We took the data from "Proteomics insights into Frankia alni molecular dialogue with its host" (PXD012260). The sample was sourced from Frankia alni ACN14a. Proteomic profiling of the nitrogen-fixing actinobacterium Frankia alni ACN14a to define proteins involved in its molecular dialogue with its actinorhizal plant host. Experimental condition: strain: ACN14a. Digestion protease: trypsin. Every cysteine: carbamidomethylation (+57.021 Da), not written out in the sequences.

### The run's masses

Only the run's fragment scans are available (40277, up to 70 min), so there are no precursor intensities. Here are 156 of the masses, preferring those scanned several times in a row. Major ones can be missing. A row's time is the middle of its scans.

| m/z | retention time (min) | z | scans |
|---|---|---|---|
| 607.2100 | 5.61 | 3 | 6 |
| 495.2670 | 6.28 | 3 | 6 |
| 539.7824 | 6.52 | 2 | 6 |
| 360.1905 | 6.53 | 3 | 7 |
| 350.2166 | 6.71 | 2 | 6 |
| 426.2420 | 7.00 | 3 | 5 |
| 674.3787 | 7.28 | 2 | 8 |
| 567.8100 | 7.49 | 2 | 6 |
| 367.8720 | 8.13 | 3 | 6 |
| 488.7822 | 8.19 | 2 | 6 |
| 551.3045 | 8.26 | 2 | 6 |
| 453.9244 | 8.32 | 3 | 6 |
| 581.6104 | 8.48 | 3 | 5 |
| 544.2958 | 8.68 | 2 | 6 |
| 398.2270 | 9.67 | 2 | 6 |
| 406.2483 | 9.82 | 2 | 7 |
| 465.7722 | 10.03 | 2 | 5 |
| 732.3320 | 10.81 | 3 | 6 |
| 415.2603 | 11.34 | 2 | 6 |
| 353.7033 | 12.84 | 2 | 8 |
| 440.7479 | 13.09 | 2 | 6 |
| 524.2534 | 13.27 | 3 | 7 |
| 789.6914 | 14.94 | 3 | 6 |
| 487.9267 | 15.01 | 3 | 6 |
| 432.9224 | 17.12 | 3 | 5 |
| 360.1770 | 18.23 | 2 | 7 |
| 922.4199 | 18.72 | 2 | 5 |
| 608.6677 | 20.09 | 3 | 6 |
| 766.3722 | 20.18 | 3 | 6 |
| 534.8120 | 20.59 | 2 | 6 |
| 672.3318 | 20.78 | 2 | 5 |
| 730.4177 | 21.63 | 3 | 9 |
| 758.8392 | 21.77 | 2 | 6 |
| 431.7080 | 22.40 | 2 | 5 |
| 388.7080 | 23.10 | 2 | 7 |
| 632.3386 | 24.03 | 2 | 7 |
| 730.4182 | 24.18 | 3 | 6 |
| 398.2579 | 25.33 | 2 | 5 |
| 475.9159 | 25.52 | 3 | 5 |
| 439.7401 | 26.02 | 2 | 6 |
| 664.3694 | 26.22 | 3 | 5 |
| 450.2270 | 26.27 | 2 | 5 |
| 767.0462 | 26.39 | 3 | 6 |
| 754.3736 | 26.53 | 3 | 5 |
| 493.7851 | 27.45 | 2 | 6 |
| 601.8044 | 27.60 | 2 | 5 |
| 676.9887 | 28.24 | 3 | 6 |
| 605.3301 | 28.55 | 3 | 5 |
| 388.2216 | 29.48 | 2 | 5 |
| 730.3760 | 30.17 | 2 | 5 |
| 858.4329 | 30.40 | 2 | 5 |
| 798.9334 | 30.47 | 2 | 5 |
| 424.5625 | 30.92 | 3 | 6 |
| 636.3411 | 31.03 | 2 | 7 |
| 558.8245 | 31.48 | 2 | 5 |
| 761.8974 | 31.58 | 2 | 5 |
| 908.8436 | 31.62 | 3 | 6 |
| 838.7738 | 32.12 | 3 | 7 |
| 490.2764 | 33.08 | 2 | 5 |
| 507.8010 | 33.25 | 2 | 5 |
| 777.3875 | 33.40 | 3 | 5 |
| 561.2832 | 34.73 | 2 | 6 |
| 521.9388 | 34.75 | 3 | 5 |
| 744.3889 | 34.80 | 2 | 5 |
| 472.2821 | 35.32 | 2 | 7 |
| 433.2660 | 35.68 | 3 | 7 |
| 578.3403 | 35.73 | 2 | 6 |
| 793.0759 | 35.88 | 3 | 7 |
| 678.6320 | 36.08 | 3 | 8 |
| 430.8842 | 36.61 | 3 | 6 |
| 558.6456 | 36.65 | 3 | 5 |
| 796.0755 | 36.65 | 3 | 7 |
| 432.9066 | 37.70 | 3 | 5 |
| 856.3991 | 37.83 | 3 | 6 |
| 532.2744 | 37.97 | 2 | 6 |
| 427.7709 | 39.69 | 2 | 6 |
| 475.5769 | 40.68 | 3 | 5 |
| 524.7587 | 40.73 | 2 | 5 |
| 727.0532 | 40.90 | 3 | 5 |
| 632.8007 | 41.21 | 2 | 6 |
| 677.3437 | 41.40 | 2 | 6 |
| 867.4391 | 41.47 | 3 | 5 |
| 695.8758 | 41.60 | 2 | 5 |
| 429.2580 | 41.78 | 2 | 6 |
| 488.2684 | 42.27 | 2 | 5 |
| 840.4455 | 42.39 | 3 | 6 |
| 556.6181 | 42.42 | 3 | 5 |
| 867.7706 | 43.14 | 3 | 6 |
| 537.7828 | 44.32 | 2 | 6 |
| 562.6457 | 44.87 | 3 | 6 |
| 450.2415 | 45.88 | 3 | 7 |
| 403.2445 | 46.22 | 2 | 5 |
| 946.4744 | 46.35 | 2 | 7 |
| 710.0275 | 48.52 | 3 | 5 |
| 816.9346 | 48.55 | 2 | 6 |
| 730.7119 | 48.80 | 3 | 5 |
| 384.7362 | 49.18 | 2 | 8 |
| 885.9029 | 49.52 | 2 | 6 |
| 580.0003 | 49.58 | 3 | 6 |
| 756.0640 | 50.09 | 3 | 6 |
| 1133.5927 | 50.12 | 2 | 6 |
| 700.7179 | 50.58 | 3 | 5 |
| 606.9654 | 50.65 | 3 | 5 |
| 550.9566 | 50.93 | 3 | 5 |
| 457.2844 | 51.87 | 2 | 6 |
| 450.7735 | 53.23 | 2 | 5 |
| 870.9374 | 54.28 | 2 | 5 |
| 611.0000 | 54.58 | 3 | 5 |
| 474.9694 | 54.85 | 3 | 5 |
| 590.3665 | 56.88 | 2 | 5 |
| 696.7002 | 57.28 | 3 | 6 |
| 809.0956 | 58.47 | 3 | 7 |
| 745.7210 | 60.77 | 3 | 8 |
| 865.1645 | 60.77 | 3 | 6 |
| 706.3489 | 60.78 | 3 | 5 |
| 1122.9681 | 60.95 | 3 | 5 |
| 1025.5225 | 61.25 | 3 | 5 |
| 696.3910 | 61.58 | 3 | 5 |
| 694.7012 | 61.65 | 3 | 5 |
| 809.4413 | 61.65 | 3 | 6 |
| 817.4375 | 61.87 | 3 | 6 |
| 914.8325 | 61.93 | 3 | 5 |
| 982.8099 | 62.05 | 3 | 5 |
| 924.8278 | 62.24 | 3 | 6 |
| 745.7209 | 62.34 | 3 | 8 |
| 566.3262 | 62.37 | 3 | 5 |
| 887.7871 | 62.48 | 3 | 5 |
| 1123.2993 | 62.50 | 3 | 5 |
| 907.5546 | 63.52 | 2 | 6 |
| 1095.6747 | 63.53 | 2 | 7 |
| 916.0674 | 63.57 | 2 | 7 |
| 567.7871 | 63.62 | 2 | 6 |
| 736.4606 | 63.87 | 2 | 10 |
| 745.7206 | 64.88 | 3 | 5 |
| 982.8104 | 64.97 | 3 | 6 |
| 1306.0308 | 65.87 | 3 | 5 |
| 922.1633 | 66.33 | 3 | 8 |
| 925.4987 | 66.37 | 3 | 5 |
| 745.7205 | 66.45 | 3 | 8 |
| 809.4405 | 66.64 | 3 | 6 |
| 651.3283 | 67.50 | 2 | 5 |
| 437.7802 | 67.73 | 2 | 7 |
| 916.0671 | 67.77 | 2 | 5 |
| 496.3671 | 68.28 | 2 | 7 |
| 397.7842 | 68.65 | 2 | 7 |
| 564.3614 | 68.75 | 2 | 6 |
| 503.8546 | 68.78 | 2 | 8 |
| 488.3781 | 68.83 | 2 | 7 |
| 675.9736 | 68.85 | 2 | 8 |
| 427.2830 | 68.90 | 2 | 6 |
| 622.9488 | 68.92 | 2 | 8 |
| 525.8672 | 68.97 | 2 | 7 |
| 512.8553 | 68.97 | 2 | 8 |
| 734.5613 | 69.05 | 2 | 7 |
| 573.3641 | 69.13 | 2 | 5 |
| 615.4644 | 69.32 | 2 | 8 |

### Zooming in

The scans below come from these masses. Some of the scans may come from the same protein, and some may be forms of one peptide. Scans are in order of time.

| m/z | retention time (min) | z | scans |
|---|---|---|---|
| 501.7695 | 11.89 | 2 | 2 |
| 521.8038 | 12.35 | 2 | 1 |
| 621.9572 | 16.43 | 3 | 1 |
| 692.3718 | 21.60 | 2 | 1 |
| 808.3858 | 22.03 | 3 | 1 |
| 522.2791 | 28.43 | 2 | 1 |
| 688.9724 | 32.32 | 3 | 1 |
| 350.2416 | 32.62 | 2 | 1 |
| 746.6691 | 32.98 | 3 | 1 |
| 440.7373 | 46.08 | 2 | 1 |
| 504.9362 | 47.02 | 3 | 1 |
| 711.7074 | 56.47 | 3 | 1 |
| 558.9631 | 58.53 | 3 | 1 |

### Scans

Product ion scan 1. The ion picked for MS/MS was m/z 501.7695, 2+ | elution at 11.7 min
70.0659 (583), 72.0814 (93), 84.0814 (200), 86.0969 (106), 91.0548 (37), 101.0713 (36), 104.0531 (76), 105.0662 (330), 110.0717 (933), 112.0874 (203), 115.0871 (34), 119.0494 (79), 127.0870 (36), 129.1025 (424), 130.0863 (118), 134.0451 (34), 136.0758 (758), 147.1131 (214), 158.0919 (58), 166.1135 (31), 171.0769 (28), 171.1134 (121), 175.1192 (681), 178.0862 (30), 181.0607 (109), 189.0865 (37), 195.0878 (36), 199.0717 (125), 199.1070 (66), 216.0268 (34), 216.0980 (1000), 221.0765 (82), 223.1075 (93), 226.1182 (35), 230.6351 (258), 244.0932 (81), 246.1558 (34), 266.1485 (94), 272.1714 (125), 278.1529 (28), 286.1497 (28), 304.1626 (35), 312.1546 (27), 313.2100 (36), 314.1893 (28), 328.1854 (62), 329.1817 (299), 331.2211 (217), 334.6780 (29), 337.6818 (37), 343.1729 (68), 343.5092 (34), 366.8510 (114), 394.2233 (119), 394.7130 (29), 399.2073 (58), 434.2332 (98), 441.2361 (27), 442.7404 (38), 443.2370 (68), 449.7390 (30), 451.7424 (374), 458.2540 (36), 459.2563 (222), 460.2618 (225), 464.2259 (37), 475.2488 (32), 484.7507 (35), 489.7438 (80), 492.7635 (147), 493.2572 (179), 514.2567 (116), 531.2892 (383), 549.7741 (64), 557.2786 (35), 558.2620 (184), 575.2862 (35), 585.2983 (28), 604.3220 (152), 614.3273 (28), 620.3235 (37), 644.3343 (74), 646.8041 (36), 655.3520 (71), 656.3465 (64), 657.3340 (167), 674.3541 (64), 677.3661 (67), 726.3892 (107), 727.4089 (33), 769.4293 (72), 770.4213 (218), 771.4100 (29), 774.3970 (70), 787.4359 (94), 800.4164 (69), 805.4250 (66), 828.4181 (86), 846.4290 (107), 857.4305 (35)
Fragment annotation: y_1 +R 175.1192, y_2 +R 331.2211, y_3 +E 460.2618, y_4 +D 575.2862, y_5 +V 674.3541, y_5^2 337.6818, y_6 +L 787.4359, y_6^2 394.2233, y_7^2 +Q 458.2540, b_2 +SQ 216.0980, b_3 +L 329.1817, b_7 828.4181, y_1-17 158.0919, y_2-18 313.2100, y_2-17 314.1893, y_3-17 443.2370, y_4-18 557.2786, y_4-17 558.2620, y_5-18 656.3465, y_5-17 657.3340, y_6-18 769.4293, y_6-17 770.4213, y_7-17^2 449.7390, b_2-17 199.0717, b_3-17 312.1546, precursor-18^2 492.7635, precursor-17^2 493.2572, int(LVD) 328.1854, Imm-V 72.0814, Imm-L/I 86.0969, Imm-Q 101.0713, Imm-R-17 112.0874
Sequence: SQLVDERR (firm)
Protein: dUTPase (FRAAL2122, Q0RNW5)

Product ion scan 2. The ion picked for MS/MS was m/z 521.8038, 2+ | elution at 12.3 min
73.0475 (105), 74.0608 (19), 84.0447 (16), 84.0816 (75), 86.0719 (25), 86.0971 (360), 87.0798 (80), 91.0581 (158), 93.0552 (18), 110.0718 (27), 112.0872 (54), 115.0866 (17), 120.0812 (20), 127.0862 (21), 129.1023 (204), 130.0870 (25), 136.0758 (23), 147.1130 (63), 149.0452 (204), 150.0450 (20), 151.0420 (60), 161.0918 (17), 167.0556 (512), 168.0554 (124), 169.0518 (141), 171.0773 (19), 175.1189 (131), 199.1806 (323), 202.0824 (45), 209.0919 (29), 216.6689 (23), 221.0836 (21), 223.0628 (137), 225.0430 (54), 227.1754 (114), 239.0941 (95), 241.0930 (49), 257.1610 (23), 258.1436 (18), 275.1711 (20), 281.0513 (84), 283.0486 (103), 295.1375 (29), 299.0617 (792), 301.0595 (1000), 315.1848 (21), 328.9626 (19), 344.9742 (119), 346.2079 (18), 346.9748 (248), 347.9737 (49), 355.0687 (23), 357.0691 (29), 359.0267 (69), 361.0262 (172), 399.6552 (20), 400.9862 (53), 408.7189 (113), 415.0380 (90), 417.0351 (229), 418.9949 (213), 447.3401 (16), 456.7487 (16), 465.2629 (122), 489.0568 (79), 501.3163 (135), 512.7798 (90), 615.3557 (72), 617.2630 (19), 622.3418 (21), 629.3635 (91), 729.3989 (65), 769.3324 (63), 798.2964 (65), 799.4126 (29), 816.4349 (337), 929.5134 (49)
Fragment annotation: y_1 +R 175.1189, y_4 +PTK 501.3163, y_5 +N 615.3557, y_6 +N 729.3989, y_7 +S 816.4349, y_7^2 408.7189, y_8 +L 929.5134, y_8^2 465.2629, b_2 +LL 227.1754, y_7-17 799.4126, y_8-17^2 456.7487, a_2 199.1806, Imm-T 74.0608, Imm-K-17 84.0816, Imm-L/I 86.0971, Imm-R-17 112.0872
Sequence: LLSNNPTKR (firm)
Protein: Riboflavin biosynthesis protein RibBA (ribA, Q0RF94)

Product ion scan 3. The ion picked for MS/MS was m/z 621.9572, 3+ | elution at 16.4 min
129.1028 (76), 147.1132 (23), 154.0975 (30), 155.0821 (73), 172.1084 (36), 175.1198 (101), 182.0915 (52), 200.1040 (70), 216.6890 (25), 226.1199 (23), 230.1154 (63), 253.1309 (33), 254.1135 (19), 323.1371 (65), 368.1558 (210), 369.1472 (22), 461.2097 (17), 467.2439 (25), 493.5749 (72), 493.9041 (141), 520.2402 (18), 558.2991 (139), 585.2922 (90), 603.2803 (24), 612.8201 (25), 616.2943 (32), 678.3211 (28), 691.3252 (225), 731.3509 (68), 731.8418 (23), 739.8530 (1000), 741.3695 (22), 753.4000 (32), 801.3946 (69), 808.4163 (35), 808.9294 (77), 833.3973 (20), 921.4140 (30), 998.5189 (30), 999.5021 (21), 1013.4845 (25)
Fragment annotation: y_1 +R 175.1198, y_3^2 +PA 172.1084, y_6 +SGA 558.2991, y_9 +AGD 801.3946, y_11 +PD 1013.4845, y_12^2 +R 585.2922, y_14^2 +PD 691.3252, y_15^2 +P 739.8530, b_2 +QA 200.1040, y_15-17^2 731.3509, b_2-18 182.0915, b_3-18 253.1309, b_3-17 254.1135, b_4-18 368.1558, b_4-17 369.1472, b_8-18 833.3973, precursor-17^3 616.2943, int(GAP) 226.1199, int(PPDRPD) 678.3211
Sequence: QAADPPDRPDAGDSGAPAR (firm)
Protein: DUF35 domain-containing protein (FRAAL3605, Q0RJR3)

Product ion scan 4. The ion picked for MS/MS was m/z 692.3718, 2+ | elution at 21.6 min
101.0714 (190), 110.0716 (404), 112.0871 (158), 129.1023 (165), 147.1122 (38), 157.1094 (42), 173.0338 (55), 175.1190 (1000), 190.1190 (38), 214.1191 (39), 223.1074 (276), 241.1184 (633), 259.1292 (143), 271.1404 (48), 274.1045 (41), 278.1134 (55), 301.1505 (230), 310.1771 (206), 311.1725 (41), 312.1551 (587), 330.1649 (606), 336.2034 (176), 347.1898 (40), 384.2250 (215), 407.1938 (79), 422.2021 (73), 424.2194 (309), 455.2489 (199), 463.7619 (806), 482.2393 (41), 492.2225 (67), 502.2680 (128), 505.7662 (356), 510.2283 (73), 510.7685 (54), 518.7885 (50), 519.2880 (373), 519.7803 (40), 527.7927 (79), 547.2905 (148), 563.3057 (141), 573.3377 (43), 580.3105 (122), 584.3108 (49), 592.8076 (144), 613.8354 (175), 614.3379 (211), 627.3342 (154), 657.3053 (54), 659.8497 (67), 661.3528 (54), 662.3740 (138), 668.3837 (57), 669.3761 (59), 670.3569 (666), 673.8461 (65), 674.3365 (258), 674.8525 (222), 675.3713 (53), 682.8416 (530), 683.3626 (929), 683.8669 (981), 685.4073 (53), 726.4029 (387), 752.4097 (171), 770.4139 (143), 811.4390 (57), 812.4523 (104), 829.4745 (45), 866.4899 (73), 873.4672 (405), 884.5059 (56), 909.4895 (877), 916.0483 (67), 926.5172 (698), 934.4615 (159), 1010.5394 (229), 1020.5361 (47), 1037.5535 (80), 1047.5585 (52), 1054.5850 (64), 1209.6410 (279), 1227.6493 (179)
Fragment annotation: none
Sequence: no reliable match

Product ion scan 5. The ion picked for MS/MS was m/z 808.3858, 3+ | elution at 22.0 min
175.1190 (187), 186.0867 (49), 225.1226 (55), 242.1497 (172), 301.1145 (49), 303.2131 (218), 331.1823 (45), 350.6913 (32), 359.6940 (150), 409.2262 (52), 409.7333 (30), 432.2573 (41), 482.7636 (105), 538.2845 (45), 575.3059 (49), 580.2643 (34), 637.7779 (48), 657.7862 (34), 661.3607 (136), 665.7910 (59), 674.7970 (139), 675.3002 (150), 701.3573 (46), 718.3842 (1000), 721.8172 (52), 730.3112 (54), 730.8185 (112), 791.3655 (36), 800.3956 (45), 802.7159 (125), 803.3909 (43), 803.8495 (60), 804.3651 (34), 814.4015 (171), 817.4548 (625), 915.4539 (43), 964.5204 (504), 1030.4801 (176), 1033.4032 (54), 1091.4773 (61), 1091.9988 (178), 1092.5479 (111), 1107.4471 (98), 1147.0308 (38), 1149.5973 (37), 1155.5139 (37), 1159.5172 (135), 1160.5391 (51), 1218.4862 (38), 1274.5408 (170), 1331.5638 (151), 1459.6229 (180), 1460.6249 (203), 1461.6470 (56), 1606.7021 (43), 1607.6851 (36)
Fragment annotation: y_1 +R 175.1190, y_2 +K 303.2131, y_3 +E 432.2573, y_5 +TQ 661.3607, y_5^2 331.1823, y_6 +G 718.3842, y_6^2 359.6940, y_7 +V 817.4548, y_7^2 409.2262, y_8 +F 964.5204, y_8^2 482.7636, y_10 +GQ 1149.5973, y_10^2 575.3059, y_20^2 1155.5139, b_2 +IQ 242.1497, b_7 814.4015, b_8 +T 915.4539, b_9 +D 1030.4801, b_10 +E 1159.5172, b_10^2 580.2643, b_11 +D 1274.5408, b_11^2 637.7779, b_12 +G 1331.5638, b_13 +Q 1459.6229, b_13^2 730.3112, b_14 +F 1606.7021, b_14^2 803.8495, y_6-17 701.3573, y_6-18^2 350.6913, y_9-17^2 538.2845, y_20-17^2 1147.0308, b_2-17 225.1226, precursor-17^3 802.7159, int(GQ) 186.0867, int(DGQ) 301.1145, b_13+i 1460.6249
Sequence: IQTDRAETDEDGQFVGTQEKR (firm)
Protein: Molecular chaperone DnaJ (FRAAL3818, Q0RJ52)

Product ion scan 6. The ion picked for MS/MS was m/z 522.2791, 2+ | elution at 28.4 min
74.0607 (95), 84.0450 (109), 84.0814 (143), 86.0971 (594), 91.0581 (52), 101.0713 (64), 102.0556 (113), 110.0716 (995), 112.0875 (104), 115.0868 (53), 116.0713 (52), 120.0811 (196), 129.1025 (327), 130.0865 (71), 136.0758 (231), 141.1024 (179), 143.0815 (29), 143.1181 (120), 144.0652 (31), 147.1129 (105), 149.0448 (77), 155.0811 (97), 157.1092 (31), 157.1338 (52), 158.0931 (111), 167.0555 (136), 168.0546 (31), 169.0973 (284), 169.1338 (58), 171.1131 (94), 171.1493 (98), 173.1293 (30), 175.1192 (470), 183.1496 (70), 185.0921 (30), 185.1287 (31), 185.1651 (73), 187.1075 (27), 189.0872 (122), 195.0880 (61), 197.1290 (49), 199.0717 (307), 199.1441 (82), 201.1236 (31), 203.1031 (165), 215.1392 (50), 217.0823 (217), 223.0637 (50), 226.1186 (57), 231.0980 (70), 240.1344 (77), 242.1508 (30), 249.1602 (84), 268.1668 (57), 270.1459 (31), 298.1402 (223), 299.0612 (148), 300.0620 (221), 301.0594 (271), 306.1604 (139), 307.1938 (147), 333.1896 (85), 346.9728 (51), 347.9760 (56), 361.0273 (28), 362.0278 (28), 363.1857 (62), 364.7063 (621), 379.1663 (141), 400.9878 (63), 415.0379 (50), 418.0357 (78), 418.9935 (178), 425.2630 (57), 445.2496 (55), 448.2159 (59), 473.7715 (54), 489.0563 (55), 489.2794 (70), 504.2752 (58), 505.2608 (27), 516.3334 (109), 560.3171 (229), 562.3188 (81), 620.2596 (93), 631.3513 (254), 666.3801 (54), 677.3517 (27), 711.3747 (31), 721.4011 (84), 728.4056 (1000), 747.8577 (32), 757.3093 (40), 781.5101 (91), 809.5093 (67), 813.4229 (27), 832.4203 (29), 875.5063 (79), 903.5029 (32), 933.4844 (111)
Fragment annotation: y_1 +R 175.1192, y_4 +LNS 489.2794, y_5 +A 560.3171, y_6 +A 631.3513, y_7 +P 728.4056, y_7^2 364.7063, b_2 +DT 217.0823, y_1-18 157.1092, y_1-17 158.0931, y_7-17 711.3747, b_2-18 199.0717, b_3-18 298.1402, a_2 189.0872, int(PAA) 240.1344, int(VPA) 268.1668, Imm-T 74.0607, Imm-L/I 86.0971, Imm-R-17 112.0875
Sequence: DTVPAALNSR (firm)
Protein: Extracellular repeat, HAF family (FRAAL3673, Q0RJJ6)

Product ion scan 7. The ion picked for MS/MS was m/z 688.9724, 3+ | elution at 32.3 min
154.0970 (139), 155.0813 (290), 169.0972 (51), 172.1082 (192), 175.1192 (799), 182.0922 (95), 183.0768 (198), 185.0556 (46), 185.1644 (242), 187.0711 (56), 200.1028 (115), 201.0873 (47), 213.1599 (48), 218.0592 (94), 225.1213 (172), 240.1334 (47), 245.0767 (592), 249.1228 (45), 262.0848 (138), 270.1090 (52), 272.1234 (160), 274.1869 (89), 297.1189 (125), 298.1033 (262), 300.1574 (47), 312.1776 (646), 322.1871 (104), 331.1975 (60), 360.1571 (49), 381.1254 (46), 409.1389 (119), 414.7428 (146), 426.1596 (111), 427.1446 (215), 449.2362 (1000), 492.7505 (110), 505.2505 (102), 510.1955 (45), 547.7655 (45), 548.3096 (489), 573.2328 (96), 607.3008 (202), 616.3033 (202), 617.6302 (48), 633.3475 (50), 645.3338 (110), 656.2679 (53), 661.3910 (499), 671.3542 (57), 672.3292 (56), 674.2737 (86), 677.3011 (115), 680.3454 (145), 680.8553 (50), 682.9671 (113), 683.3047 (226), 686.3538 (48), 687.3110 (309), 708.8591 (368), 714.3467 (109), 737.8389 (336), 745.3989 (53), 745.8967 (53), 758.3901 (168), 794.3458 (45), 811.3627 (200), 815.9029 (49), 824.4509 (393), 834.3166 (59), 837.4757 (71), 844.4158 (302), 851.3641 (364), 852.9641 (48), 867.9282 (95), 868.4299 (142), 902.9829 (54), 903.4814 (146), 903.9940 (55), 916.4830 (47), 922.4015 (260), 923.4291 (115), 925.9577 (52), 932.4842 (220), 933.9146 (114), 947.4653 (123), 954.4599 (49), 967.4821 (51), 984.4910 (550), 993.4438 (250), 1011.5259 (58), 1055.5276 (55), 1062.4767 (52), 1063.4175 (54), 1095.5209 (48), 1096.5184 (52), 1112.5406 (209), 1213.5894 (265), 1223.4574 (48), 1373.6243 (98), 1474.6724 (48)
Fragment annotation: y_1 +R 175.1192, y_2 +H 312.1776, y_3 +H 449.2362, y_3^2 225.1213, y_4 +V 548.3096, y_5 +L 661.3910, y_5^2 331.1975, y_6 +Y 824.4509, y_7 +C 984.4910, y_7^2 492.7505, y_8 +Q 1112.5406, y_9 +T 1213.5894, y_9^2 607.3008, y_10 +C 1373.6243, y_10^2 687.3110, y_11 +T 1474.6724, y_11^2 737.8389, y_12^2 +F 811.3627, b_2 +QA 200.1028, y_8-17 1095.5209, b_2-18 182.0922, b_2-17 183.0768, b_3-18 297.1189, b_3-17 298.1033, b_4-18 426.1596, b_4-17 427.1446, b_5-18 573.2328, b_6-18 674.2737, b_7-18 834.3166, b_9-18 1063.4175, b_10-18 1223.4574, a_2 172.1082, precursor-18^3 682.9671, precursor-17^3 683.3047, int(LV-28) 185.1644, int(AD) 187.0711, int(LV) 213.1599, int(DE) 245.0767, int(FT) 249.1228, int(TC) 262.0848, y_8-17+i 1096.5184
Sequence: QADEFTCTQCYLVHHR (firm)
Protein: dUTPase (FRAAL2122, Q0RNW5)

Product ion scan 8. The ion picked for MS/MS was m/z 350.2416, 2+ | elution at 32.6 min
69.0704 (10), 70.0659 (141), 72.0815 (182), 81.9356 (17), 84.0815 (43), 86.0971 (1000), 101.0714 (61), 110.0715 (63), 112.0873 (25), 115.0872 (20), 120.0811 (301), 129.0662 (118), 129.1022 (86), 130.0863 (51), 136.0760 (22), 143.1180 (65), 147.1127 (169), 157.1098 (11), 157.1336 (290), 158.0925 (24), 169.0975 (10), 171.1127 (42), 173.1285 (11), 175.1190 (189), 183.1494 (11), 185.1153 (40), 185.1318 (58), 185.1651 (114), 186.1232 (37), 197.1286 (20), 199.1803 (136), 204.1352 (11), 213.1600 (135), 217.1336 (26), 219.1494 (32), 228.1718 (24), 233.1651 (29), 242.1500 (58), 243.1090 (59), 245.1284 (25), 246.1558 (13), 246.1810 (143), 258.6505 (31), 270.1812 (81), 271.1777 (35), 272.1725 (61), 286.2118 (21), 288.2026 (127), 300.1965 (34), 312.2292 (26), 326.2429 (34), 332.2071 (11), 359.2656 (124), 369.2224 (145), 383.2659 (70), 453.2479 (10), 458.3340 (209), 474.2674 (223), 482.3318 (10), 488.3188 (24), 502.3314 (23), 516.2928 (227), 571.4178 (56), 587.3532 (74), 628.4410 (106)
Fragment annotation: y_1 +K 147.1127, y_2 +V 246.1810, y_3 +L 359.2656, y_4 +V 458.3340, y_5 +I 571.4178, y_5^2 286.2118, y_6 +G 628.4410, b_2 +AG 129.0662, b_3 +I 242.1500, y_1-18 129.1022, y_1-17 130.0863, y_2-18 228.1718, a_2 101.0714, int(GI-28) 143.1180, int(GI) 171.1127, int(IV-28) 185.1651, int(IV) 213.1600, int(GIV) 270.1812, int(VLV) 312.2292, int(IVL) 326.2429, int(GIVL) 383.2659, Imm-V 72.0815, Imm-K-17 84.0815, Imm-L/I 86.0971
Sequence: AGIVLVK (firm)
Protein: ADP/GDP-polyphosphate phosphotransferase (FRAAL6193, Q0RCK8)

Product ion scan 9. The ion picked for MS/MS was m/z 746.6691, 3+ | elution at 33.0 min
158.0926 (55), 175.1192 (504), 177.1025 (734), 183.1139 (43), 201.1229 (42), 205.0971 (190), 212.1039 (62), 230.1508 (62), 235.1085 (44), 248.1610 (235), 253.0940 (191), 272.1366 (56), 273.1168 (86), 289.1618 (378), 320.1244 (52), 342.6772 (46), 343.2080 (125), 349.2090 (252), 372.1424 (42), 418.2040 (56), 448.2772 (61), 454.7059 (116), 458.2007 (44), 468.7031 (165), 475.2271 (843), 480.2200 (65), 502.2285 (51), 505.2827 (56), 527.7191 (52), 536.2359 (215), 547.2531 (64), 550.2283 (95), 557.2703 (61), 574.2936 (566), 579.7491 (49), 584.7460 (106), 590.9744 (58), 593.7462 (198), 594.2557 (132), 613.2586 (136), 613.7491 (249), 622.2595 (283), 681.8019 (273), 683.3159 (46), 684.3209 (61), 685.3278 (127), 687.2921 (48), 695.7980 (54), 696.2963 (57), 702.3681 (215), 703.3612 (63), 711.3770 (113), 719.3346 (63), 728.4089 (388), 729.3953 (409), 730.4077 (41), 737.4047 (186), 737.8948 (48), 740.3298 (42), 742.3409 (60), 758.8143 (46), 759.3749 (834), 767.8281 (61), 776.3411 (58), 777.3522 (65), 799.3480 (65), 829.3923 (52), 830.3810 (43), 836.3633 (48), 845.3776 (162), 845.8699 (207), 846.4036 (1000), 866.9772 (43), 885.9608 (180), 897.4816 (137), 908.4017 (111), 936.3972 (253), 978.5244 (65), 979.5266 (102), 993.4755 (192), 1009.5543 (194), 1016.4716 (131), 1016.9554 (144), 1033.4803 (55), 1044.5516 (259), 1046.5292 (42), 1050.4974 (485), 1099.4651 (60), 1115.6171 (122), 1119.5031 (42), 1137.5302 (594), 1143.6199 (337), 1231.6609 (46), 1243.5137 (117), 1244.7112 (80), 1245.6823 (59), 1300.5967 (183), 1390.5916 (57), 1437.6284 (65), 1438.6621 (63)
Fragment annotation: none
Sequence: unidentified
Several fragments fit a peptide of similar m/z: AAGVAREELFVTTK (2+), giving y_2 248.1610, y_3 349.2090, y_4 448.2772, b_9 897.4816, b_10 1044.5516, b_11 1143.6199

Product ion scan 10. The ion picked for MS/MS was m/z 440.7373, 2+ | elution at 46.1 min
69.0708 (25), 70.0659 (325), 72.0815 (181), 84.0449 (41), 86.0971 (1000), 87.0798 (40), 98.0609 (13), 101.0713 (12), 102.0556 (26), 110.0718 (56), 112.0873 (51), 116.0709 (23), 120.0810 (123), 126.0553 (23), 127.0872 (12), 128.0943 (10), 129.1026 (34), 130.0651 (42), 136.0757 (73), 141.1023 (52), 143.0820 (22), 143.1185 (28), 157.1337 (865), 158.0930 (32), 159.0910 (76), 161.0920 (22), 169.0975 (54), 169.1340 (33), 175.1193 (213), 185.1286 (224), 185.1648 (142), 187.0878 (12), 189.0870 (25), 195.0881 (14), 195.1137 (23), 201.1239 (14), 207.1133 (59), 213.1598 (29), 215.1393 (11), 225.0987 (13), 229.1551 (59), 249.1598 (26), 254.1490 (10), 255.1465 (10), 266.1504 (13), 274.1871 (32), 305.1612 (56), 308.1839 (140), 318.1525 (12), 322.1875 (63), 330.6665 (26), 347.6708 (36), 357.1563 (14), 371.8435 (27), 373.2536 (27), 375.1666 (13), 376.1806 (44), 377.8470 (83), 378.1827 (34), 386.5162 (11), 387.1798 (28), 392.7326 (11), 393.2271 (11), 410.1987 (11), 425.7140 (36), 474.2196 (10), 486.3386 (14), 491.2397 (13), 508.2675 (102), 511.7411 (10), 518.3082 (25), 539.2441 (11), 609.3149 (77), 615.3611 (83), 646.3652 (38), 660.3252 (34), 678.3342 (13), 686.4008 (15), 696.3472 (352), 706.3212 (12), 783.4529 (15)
Fragment annotation: y_1 +R 175.1193, y_2 +F 322.1875, y_3 +W 508.2675, y_4 +T 609.3149, y_4^2 305.1612, y_5 +S 696.3472, b_2 +AL 185.1286, y_1-17 158.0930, y_3-17 491.2397, y_5-18 678.3342, b_3-18 254.1490, a_2 157.1337, int(ST-28) 161.0920, int(ST) 189.0870, int(LS) 201.1239, int(STW-18) 357.1563, int(STW) 375.1666, Imm-L/I 86.0971, Imm-R-17 112.0873, Imm-F 120.0810, Imm-W 159.0910
Sequence: ALSTWFR (firm)
Protein: Adenosine deaminase (add, Q0RRG2)

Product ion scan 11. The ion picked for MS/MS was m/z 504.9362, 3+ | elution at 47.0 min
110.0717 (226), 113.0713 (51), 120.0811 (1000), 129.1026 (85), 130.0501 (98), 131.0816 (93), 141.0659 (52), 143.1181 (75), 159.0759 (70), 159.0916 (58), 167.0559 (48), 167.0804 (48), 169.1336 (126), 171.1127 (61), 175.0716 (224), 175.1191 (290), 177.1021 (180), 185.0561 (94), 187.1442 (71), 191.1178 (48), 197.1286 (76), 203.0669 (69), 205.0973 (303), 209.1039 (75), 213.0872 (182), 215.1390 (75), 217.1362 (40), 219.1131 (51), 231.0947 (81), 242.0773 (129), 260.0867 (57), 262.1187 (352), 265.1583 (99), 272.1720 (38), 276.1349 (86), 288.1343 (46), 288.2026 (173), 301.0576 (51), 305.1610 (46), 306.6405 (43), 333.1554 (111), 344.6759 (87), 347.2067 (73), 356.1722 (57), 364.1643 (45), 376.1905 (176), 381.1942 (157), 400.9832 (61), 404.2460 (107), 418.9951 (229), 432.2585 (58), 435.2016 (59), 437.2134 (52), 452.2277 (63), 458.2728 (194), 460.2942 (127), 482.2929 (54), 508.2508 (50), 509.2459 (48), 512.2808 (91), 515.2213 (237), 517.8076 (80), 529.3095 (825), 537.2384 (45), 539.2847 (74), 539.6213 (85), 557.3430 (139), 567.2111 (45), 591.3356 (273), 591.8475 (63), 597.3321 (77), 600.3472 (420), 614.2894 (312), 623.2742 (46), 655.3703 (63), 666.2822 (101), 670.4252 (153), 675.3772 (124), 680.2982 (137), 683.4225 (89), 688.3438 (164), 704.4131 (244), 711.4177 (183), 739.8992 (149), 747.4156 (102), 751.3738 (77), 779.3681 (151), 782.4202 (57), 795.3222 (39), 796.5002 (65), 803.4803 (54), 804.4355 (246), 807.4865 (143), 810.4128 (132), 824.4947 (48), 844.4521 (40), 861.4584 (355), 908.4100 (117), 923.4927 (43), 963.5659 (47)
Fragment annotation: none
Sequence: no reliable match
Several fragments fit a peptide of similar m/z: ARGDDVPVLMLTAR (3+), giving y_1 175.1191, y_3 347.2067, b_5 515.2213, b_6 614.2894, y_6 704.4131, y_7 803.4803, b_8 810.4128, b_9 923.4927

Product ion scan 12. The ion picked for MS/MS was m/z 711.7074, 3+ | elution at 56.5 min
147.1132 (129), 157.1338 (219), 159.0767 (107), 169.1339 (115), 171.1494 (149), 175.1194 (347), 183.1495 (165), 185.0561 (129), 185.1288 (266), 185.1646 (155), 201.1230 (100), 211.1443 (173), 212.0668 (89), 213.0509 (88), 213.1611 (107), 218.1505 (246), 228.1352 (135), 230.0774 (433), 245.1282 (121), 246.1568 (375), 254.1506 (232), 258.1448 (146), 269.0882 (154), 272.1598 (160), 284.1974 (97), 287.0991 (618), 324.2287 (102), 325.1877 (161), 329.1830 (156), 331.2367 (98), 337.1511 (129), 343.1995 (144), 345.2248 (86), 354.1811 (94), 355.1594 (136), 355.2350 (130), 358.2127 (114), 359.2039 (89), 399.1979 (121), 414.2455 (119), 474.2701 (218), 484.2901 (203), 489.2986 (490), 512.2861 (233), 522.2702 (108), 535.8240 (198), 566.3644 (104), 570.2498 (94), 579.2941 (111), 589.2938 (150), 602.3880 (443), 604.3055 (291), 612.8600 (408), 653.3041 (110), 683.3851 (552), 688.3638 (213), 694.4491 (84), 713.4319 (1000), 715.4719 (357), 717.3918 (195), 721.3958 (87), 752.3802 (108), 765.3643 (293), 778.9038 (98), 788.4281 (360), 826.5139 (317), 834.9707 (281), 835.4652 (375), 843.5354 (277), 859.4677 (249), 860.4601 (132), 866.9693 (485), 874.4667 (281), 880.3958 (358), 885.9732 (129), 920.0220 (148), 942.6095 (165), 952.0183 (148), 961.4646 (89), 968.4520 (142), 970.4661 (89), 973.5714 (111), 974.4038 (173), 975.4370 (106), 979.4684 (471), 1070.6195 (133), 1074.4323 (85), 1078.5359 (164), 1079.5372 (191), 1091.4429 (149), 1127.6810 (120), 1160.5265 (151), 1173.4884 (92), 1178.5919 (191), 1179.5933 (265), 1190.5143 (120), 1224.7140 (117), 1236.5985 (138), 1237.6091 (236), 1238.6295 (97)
Fragment annotation: none
Sequence: unknown

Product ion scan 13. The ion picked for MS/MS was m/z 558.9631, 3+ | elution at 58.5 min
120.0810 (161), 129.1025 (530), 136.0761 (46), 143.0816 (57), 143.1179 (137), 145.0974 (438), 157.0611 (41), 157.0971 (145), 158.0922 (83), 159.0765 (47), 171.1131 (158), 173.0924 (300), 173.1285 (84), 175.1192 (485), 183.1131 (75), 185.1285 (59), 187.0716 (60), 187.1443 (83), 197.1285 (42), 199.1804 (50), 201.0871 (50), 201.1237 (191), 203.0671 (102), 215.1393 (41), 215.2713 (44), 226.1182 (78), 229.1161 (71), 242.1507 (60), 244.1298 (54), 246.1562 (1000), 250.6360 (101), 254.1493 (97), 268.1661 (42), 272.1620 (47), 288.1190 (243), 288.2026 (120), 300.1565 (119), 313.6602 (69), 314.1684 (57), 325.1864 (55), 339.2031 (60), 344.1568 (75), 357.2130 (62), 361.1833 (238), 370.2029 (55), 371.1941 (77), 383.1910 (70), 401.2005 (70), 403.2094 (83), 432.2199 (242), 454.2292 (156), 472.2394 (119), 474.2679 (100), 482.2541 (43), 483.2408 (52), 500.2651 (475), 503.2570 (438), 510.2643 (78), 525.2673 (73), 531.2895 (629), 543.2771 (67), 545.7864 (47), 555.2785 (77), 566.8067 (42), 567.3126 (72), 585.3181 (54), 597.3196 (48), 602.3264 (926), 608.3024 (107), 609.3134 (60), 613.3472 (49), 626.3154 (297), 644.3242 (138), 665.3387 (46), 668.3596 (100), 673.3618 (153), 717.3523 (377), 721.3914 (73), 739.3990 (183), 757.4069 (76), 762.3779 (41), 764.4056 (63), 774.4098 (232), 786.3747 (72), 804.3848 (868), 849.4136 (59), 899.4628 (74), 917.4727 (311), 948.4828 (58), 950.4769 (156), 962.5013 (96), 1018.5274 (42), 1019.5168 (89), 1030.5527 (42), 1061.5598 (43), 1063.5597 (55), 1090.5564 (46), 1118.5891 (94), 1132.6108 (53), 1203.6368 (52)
Fragment annotation: none
Sequence: unidentified
Several fragments fit a peptide of similar m/z: WLHDLVADLLPPMR (3+), giving y_1 175.1192, y_3 403.2094, y_4 500.2651, y_5 613.3472, b_5 665.3387, b_6 764.4056, b_8 950.4769, b_9 1063.5597

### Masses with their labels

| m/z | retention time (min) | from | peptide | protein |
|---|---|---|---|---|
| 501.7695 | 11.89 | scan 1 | SQLVDERR | dUTPase (Q0RNW5) |
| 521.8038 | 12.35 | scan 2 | LLSNNPTKR | ribA |
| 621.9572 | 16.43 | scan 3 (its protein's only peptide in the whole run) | QAADPPDRPDAGDSGAPAR | DUF35 domain-containing protein (Q0RJR3) (rests on one peptide) |
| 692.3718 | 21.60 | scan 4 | unassigned | - |
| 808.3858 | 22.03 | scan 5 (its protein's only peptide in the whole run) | IQTDRAETDEDGQFVGTQEKR | Molecular chaperone DnaJ (Q0RJ52) (rests on one peptide) |
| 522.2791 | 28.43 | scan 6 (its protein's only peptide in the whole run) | DTVPAALNSR | Extracellular repeat, HAF family (Q0RJJ6) (rests on one peptide) |
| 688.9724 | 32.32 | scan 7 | QADEFTCTQCYLVHHR | dUTPase (Q0RNW5) |
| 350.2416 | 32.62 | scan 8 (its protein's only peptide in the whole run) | AGIVLVK | ADP/GDP-polyphosphate phosphotransferase (Q0RCK8) (rests on one peptide) |
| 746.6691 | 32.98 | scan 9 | unassigned | - |
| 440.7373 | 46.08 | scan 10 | ALSTWFR | add |
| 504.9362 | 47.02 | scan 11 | unassigned | - |
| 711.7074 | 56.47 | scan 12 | unassigned | - |
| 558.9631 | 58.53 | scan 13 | unassigned | - |

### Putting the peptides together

- Scans 1 and 7: 2 peptides of dUTPase (FRAAL2122, Q0RNW5). These scans cover residues 66-89 of its 97 residues.